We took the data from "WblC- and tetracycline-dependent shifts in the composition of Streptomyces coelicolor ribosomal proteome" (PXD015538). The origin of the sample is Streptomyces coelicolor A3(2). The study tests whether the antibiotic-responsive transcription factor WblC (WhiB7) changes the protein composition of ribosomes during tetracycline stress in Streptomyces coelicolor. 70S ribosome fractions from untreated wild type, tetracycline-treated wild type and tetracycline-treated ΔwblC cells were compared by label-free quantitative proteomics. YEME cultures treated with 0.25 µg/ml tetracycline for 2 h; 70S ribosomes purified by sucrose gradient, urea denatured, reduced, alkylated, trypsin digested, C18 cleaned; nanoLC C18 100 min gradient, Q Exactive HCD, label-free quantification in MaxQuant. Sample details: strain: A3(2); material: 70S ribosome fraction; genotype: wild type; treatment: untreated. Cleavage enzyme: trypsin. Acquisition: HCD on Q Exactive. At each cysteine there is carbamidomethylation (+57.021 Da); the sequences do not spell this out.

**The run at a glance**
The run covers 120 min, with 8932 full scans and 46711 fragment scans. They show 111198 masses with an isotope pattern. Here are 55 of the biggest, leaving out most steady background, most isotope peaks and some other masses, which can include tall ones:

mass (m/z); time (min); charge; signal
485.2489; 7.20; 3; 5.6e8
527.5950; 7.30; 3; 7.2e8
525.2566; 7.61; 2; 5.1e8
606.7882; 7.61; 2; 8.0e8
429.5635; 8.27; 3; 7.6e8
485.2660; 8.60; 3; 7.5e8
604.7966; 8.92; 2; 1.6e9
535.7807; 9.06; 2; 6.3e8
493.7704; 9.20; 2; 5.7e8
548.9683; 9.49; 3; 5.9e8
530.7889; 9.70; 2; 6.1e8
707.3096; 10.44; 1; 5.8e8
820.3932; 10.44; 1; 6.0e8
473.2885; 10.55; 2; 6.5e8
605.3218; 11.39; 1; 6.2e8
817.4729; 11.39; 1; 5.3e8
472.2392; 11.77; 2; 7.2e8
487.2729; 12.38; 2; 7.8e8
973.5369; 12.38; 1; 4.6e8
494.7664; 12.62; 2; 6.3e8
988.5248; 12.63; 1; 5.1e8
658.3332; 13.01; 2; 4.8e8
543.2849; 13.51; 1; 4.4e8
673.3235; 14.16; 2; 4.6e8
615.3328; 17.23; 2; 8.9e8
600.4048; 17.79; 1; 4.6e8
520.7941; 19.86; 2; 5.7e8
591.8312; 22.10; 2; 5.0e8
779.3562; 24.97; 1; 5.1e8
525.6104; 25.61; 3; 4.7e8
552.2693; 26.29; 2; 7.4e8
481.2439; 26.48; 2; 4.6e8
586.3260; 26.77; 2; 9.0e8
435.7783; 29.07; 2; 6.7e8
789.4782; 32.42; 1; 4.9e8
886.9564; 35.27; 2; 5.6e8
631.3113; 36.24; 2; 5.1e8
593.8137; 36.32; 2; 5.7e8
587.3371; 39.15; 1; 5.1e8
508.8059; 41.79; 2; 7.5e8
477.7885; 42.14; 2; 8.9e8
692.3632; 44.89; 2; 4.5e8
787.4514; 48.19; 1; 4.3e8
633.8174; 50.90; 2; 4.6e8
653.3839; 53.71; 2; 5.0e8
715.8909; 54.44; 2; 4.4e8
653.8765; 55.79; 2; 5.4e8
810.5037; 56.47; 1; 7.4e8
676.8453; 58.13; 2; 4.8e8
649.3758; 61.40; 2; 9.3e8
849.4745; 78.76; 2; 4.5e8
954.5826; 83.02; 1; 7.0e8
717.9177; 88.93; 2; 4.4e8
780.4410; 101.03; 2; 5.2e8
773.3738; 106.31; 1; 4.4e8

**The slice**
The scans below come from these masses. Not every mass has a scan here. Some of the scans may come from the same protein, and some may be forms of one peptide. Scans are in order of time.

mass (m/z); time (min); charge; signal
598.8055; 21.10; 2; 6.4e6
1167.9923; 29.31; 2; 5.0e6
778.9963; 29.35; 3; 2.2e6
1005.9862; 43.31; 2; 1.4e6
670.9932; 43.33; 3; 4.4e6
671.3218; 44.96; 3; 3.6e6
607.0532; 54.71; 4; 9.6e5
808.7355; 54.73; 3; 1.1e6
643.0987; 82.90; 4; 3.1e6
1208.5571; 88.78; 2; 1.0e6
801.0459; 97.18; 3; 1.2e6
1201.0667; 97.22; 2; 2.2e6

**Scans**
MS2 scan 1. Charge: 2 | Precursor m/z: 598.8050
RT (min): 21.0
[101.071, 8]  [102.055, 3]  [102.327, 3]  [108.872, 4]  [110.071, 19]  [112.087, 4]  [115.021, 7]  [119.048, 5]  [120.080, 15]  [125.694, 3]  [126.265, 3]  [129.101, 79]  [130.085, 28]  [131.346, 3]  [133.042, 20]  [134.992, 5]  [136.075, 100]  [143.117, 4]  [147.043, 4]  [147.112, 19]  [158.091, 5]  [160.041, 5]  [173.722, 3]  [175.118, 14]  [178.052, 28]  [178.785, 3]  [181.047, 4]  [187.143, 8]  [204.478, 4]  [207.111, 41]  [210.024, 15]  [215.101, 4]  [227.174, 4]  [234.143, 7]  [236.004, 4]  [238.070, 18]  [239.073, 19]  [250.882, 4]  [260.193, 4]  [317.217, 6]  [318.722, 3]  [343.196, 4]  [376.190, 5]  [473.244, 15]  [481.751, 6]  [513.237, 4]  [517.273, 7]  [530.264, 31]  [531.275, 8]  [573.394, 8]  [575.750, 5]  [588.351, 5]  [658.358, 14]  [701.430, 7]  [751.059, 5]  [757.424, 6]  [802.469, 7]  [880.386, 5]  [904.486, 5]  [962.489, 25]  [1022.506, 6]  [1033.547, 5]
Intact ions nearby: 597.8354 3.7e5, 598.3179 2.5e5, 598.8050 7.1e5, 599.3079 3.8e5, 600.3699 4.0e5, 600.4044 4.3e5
Peak labels: 147.112: y1 +K; 260.193: y2 +L; 317.217: y3 +G; 588.351: y5 +RD; 701.430: y6 +L; 802.469: y7 +T; 962.489: y8 +C; 481.751: y8(2+); 1033.547: y9 +A; 517.273: y9(2+); 880.386: b7; 129.101: y1-H2O; 130.085: y1-NH3; 473.244: y8-NH3(2+); 207.111: a2; 112.087: imm(R-NH3); 133.042: imm(C(cam)); 136.075: imm(Y)
Leading candidate: YACTLRDGLK 99%
Source protein: Lipoprotein oligopeptide binding protein (SCO1655, Q9RJ53)

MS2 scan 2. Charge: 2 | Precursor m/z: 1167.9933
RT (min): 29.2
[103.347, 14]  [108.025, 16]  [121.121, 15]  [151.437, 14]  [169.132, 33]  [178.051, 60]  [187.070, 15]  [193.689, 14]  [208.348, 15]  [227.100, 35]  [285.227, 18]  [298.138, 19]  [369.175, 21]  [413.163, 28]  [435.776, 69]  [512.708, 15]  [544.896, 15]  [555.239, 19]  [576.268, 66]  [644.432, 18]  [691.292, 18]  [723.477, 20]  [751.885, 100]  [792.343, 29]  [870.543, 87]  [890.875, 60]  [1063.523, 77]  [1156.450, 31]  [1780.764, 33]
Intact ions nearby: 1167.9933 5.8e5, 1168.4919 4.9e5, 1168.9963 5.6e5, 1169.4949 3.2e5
Peak labels: 576.268: y5; 691.292: y6 +D; 792.343: y7 +T; 1156.450: y10 +CGF; 1780.764: y16; 890.875: y16(2+); 555.239: b6; 298.138: int PEA; 369.175: int PEAA
Leading candidate: GDGEPVPEAAQQCGFTDTGNER 60%
Source protein: Lipoprotein oligopeptide binding protein (SCO1655, Q9RJ53), if the peptide is right

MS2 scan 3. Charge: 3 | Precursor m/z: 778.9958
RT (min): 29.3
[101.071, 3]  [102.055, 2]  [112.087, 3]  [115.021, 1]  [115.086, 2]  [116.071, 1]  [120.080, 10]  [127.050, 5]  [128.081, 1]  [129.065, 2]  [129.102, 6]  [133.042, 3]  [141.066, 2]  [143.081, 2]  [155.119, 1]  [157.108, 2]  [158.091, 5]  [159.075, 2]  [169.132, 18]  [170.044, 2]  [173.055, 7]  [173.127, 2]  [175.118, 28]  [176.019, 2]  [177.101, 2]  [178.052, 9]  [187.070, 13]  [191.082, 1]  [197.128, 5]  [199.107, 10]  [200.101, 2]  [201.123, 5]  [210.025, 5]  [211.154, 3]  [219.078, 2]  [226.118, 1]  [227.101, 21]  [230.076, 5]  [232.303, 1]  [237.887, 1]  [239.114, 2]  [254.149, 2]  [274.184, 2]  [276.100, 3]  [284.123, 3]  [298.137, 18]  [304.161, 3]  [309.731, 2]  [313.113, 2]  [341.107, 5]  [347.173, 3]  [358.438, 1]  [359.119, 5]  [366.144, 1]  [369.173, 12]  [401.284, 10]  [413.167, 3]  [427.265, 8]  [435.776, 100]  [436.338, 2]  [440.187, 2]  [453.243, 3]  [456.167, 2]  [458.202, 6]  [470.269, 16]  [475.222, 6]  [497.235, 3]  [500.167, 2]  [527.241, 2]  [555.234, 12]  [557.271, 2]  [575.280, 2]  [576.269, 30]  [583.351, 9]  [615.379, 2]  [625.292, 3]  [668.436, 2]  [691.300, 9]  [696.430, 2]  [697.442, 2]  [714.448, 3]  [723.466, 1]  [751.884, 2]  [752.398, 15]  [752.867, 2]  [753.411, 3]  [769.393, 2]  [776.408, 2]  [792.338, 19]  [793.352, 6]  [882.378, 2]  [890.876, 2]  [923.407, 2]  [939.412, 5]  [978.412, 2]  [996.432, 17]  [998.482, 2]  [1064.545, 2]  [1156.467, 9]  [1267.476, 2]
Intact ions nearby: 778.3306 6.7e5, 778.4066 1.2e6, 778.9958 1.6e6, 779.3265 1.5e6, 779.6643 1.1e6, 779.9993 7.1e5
Peak labels: 175.118: y1 +R; 304.161: y2 +E; 475.222: y4 +GN; 576.269: y5 +T; 691.300: y6 +D; 792.338: y7 +T; 939.412: y8 +F; 996.432: y9 +G; 1156.467: y10 +C; 890.876: y16(2+); 173.055: b2 +GD; 230.076: b3 +G; 359.119: b4 +E; 456.167: b5 +P; 555.234: b6 +V; 923.407: b10; 157.108: y1-H2O; 158.091: y1-NH3; 458.202: y4-NH3; 978.412: y9-H2O; 1267.476: y11-NH3; 882.378: y16-NH3(2+); 341.107: b4-H2O; 527.241: a6; 284.123: int GEP; 298.137: int PEA; 369.173: int PEAA; 497.235: int PEAAQ; 625.292: int PEAAQQ; 101.071: imm(Q); 102.055: imm(E); 112.087: imm(R-NH3); 120.080: imm(F); 133.042: imm(C(cam))
Leading candidate: GDGEPVPEAAQQCGFTDTGNER 99%
Source protein: Lipoprotein oligopeptide binding protein (SCO1655, Q9RJ53)

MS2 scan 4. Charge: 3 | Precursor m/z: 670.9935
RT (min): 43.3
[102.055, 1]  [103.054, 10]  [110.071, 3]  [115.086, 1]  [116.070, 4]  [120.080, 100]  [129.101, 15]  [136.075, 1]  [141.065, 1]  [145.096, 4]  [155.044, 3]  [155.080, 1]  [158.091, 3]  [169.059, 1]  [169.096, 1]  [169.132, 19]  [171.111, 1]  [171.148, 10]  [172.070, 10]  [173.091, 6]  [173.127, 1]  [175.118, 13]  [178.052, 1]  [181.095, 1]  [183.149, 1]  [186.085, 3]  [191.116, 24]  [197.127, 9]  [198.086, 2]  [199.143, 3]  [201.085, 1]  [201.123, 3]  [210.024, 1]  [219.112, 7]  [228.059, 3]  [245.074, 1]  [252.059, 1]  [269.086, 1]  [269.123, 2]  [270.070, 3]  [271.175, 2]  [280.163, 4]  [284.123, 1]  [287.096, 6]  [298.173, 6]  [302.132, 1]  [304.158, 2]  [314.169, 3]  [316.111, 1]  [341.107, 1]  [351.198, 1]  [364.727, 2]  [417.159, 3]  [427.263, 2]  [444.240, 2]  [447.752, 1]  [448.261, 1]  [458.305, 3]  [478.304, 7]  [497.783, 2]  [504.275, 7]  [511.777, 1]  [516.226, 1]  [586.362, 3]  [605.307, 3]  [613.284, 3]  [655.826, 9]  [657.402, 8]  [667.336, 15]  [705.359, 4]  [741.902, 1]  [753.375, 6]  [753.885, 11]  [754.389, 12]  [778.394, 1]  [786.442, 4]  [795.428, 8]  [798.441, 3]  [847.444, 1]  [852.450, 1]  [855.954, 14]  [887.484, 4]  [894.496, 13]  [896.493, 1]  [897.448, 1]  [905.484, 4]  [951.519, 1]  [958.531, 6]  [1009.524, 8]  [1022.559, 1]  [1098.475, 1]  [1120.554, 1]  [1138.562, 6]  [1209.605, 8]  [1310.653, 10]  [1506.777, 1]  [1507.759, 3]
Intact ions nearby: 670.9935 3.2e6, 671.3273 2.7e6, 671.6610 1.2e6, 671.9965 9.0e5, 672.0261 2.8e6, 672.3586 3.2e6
Peak labels: 175.118: y1 +R; 304.158: y2 +E; 504.275: y4 +SI; 667.336: y5 +Y; 795.428: y6 +K; 894.496: y7 +V; 447.752: y7(2+); 1009.524: y8 +D; 1138.562: y9 +E; 1209.605: y10 +A; 605.307: y10(2+); 1310.653: y11 +T; 655.826: y11(2+); 705.359: y12(2+) +V; 1506.777: y13 +P; 753.885: y13(2+); 219.112: b2 +FA; 158.091: y1-NH3; 778.394: y6-NH3; 1120.554: y9-H2O; 191.116: a2; 145.096: int TA-CO; 155.080: int TA-H2O; 169.132: int PV-CO; 172.070: int NG; 173.091: int TA; 173.127: int VT-CO; 186.085: int AN; 197.127: int PV; 201.085: int AE; 201.123: int VT; 245.074: int ED; 280.163: int PVT-H2O; 284.123: int TAE-H2O; 287.096: int NGD; 298.173: int PVT; 302.132: int TAE; 316.111: int AED; 417.159: int TAED; 102.055: imm(E); 120.080: imm(F); 136.075: imm(Y); 754.389: y13(2+) 13C
Leading candidate: FANGDPVTAEDVKYSIER 99%
Source protein: Lipoprotein oligopeptide binding protein (SCO1655, Q9RJ53)

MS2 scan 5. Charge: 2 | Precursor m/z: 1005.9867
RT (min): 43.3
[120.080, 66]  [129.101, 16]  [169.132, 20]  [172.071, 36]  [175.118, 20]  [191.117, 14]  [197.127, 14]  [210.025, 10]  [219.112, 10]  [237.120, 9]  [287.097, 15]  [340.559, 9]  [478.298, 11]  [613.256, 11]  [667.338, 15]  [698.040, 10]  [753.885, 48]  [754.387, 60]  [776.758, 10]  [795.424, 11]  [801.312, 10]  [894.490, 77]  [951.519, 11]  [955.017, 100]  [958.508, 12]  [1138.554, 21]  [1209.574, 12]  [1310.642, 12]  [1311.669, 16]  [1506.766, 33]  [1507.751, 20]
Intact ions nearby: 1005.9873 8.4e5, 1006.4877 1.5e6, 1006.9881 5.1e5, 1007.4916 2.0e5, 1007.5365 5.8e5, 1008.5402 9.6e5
Same neutral mass as scan 4, at another charge and at about the same time. The peaks in common include that scan's y1, y5, y6, y7, y9, y11, y13 and y13(2+).
Peak labels: 175.118: y1 +R; 667.338: y5; 795.424: y6 +K; 894.490: y7 +V; 1138.554: y9 +ED; 1209.574: y10 +A; 1310.642: y11 +T; 1506.766: y13 +PV; 753.885: y13(2+); 219.112: b2 +FA; 191.117: a2; 169.132: int PV-CO; 172.071: int NG; 197.127: int PV; 287.097: int NGD; 120.080: imm(F); 754.387: y13(2+) 13C
Leading candidate: FANGDPVTAEDVKYSIER 90%
Source protein: Lipoprotein oligopeptide binding protein (SCO1655, Q9RJ53)

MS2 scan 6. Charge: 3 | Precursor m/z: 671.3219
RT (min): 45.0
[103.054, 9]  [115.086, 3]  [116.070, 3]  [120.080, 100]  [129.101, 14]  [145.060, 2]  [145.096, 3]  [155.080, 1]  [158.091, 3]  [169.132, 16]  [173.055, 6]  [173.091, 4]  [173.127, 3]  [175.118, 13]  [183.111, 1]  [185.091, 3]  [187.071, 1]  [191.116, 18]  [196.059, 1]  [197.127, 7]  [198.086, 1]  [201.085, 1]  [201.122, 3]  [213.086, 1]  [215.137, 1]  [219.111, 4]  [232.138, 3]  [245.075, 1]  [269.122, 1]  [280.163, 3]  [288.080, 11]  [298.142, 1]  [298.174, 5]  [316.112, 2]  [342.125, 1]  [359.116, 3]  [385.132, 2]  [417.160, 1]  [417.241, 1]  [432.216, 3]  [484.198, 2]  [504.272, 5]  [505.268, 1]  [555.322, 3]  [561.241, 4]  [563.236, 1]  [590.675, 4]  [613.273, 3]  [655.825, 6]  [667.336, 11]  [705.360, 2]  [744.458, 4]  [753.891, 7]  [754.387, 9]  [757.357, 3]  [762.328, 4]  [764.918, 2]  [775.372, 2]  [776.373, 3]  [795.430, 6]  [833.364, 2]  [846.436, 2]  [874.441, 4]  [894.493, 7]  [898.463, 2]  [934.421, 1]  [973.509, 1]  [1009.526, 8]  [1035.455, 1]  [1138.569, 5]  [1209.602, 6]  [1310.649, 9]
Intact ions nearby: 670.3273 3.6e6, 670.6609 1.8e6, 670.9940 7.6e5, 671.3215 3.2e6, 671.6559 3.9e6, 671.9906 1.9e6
Relative to scan 5, the neutral mass is about 0.99 Da heavier. Shared peaks include that scan's b2, y1, y5, y6, y7, y9, y11 and y13(2+).
Peak labels: 175.118: y1 +R; 417.241: y3 +IE; 504.272: y4 +S; 667.336: y5 +Y; 795.430: y6 +K; 894.493: y7 +V; 1009.526: y8 +D; 505.268: y8(2+); 1138.569: y9 +E; 1209.602: y10 +A; 1310.649: y11 +T; 655.825: y11(2+); 705.360: y12(2+) +V; 753.891: y13(2+) +P; 219.111: b2 +FA; 158.091: y1-NH3; 191.116: a2; 145.060: int N(+0.98)G-CO; 145.096: int TA-CO; 155.080: int TA-H2O; 169.132: int PV-CO; 173.055: int N(+0.98)G; 173.091: int TA; 173.127: int VT-CO; 183.111: int VT-H2O; 185.091: int DP-CO; 187.071: int AN(+0.98); 197.127: int PV; 201.085: int AE; 201.122: int VT; 213.086: int DP; 245.075: int ED; 280.163: int PVT-H2O; 288.080: int N(+0.98)GD; 298.174: int PVT; 316.112: int AED; 359.116: int AN(+0.98)GD; 385.132: int N(+0.98)GDP; 417.160: int TAED; 120.080: imm(F); 754.387: y13(2+) 13C
Leading candidate: FAN(+0.98)GDPVTAEDVKYSIER 90%
Source protein: Lipoprotein oligopeptide binding protein (SCO1655, Q9RJ53)

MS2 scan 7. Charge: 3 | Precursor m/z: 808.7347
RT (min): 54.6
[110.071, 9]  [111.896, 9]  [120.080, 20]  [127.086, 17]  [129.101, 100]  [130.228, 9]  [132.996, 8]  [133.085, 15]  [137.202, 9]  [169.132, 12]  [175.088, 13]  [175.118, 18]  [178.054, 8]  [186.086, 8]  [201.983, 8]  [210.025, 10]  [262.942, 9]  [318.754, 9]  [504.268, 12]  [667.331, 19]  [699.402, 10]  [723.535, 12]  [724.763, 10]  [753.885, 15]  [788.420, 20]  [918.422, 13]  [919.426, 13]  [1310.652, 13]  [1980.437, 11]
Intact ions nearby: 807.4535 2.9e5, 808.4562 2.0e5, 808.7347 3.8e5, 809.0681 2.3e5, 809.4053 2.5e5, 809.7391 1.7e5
Against scan 5, the neutral mass is about 413.22 Da heavier. The peaks in common include scan 5's y1, y5, y11 and y13(2+).
Peak labels: 175.118: y1 +R; 504.268: y4 +SIE; 667.331: y5 +Y; 1310.652: y11; 753.885: y13(2+) +PV; 918.422: b9; 120.080: imm(F); 919.426: b9 13C
Leading candidate: DGLKFANGDPVTAEDVKYSIER 60%
Source protein: Lipoprotein oligopeptide binding protein (SCO1655, Q9RJ53), if the peptide is right

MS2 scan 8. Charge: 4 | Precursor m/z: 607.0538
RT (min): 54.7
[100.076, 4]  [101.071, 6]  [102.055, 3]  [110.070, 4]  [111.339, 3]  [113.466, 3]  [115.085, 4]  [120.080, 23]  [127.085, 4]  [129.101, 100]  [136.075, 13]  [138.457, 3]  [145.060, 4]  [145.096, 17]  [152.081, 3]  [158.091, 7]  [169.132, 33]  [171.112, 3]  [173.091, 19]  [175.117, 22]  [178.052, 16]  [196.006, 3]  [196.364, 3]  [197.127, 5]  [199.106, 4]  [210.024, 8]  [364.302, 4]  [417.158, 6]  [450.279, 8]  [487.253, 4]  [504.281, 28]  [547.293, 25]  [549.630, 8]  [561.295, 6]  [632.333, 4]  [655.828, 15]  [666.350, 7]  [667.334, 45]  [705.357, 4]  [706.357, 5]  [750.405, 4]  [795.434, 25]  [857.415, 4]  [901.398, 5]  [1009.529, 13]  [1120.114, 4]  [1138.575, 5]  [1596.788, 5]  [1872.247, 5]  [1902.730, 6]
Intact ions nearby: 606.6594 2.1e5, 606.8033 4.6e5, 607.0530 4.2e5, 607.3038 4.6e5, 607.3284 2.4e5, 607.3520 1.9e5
Peak labels: 175.117: y1 +R; 504.281: y4 +SIE; 667.334: y5 +Y; 795.434: y6 +K; 1009.529: y8 +DV; 1138.575: y9 +E; 655.828: y11(2+) +TA; 705.357: y12(2+) +V; 561.295: b5; 632.333: b6 +A; 158.091: y1-NH3; 487.253: y4-NH3; 199.106: b4-NH3(2+); 901.398: b9-NH3; 145.060: a2; 145.096: int TA-CO; 169.132: int PV-CO; 171.112: int GL; 173.091: int TA; 197.127: int PV; 417.158: int TAED; 102.055: imm(E); 120.080: imm(F); 136.075: imm(Y)
Leading candidate: DGLKFANGDPVTAEDVKYSIER picked at isotope +1 85%; or DGLKFAN(+0.98)GDPVTAEDVKYSIER 5%
The extra dalton could be deamidation or an isotope peak.
Source protein: Lipoprotein oligopeptide binding protein (SCO1655, Q9RJ53)

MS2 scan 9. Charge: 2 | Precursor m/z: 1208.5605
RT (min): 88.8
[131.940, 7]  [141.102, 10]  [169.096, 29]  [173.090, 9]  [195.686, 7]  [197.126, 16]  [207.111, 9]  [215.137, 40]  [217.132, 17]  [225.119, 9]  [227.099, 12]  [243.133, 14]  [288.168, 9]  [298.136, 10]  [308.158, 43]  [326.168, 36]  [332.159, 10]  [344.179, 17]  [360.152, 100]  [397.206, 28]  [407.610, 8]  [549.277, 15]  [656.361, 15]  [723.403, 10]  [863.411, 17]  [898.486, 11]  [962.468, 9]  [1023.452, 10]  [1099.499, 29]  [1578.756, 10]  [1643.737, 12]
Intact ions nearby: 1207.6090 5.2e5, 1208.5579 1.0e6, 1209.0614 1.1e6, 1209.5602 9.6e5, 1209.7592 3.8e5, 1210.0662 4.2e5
Peak labels: 549.277: y4; 863.411: y7 +GAW; 243.133: b2 +EI; 344.179: b3 +T; 898.486: y8-CH4SO; 225.119: b2-H2O; 326.168: b3-H2O; 397.206: b4-H2O; 215.137: a2; 332.159: int PAY
Leading candidate: EITAPFDPAYAYDVGAWNIM(+15.99)R 60%
Source protein: Lipoprotein oligopeptide binding protein (SCO1655, Q9RJ53), if the peptide is right

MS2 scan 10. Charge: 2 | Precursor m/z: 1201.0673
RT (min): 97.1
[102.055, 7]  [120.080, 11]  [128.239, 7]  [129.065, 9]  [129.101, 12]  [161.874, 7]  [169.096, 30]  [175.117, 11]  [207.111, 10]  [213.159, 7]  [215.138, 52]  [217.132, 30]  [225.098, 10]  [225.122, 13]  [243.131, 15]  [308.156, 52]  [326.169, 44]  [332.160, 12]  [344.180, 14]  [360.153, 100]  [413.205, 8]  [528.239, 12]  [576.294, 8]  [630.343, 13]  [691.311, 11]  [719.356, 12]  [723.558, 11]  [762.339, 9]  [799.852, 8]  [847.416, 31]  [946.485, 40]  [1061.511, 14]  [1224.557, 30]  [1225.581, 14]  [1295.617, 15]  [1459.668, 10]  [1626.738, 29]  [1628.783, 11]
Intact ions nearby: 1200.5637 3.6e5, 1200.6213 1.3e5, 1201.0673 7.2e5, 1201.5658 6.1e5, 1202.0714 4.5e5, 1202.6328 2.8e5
Peak labels: 175.117: y1 +R; 719.356: y5; 847.416: y7 +GA; 946.485: y8 +V; 1061.511: y9 +D; 1224.557: y10 +Y; 1295.617: y11 +A; 1626.738: y14 +PAY; 243.131: b2 +EI; 344.180: b3 +T; 225.122: b2-H2O; 326.169: b3-H2O; 102.055: a1; 215.138: a2; 332.160: int PAY; 360.153: int PFD; 528.239: int PFDPA; 120.080: imm(F)
Leading candidate: EITAPFDPAYAYDVGAWNIMR picked at isotope +1 90%
Source protein: Lipoprotein oligopeptide binding protein (SCO1655, Q9RJ53)

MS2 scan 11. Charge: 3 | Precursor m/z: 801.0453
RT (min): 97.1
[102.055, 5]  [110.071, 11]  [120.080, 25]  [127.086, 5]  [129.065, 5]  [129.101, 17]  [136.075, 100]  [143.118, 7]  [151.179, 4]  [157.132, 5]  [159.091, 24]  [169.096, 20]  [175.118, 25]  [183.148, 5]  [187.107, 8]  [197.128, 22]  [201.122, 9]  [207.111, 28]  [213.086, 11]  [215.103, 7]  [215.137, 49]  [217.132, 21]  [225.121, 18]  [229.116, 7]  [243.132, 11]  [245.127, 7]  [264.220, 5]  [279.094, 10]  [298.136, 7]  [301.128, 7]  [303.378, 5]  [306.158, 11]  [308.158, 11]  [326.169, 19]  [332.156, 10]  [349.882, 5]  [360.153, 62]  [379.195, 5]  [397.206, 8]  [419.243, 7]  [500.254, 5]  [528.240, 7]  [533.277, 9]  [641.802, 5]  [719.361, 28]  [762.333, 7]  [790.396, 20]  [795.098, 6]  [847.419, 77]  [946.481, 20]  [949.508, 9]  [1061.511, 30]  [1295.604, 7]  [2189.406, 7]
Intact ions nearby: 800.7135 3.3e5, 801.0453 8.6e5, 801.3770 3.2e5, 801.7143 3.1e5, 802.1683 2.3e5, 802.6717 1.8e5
Peak labels: 175.118: y1 +R; 306.158: y2 +M; 419.243: y3 +I; 533.277: y4 +N; 719.361: y5 +W; 790.396: y6 +A; 847.419: y7 +G; 946.481: y8 +V; 1061.511: y9 +D; 1295.604: y11 +AY; 243.132: b2 +EI; 225.121: b2-H2O; 326.169: b3-H2O; 397.206: b4-H2O; 102.055: a1; 215.137: a2; 129.065: int GA; 169.096: int AP; 187.107: int DV-CO; 213.086: int DP; 215.103: int DV; 217.132: int PF-CO; 245.127: int PF; 279.094: int YD; 301.128: int WN; 332.156: int PAY; 360.153: int PFD; 528.240: int PFDPA; 120.080: imm(F); 136.075: imm(Y); 159.091: imm(W)
Leading candidate: EITAPFDPAYAYDVGAWNIMR picked at isotope +1 99%
Source protein: Lipoprotein oligopeptide binding protein (SCO1655, Q9RJ53)

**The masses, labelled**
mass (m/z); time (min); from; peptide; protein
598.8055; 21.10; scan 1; YACTLRDGLK; Lipoprotein oligopeptide binding protein (Q9RJ53)
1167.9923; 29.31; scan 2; GDGEPVPEAAQQCGFTDTGNER (uncertain); Lipoprotein oligopeptide binding protein (Q9RJ53), if the peptide is right
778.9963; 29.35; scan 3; GDGEPVPEAAQQCGFTDTGNER; Lipoprotein oligopeptide binding protein (Q9RJ53)
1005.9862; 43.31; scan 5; FANGDPVTAEDVKYSIER; Lipoprotein oligopeptide binding protein (Q9RJ53)
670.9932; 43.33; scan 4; FANGDPVTAEDVKYSIER; Lipoprotein oligopeptide binding protein (Q9RJ53)
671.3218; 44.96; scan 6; FAN(+0.98)GDPVTAEDVKYSIER; Lipoprotein oligopeptide binding protein (Q9RJ53)
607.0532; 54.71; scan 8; DGLKFANGDPVTAEDVKYSIER picked at isotope +1; Lipoprotein oligopeptide binding protein (Q9RJ53)
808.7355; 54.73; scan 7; DGLKFANGDPVTAEDVKYSIER (uncertain); Lipoprotein oligopeptide binding protein (Q9RJ53), if the peptide is right
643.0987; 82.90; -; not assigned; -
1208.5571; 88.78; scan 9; EITAPFDPAYAYDVGAWNIM(+15.99)R (uncertain); Lipoprotein oligopeptide binding protein (Q9RJ53), if the peptide is right
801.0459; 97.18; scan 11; EITAPFDPAYAYDVGAWNIMR picked at isotope +1; Lipoprotein oligopeptide binding protein (Q9RJ53)
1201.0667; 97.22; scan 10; EITAPFDPAYAYDVGAWNIMR picked at isotope +1; Lipoprotein oligopeptide binding protein (Q9RJ53)

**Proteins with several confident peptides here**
- Scans 1, 3, 4, 5, 6, 8, 10 and 11: 5 peptides of Lipoprotein oligopeptide binding protein (SCO1655, Q9RJ53). These scans cover residues 48-68 and 80-129 of its 534 residues. Scans 2, 7 and 9 may belong here too.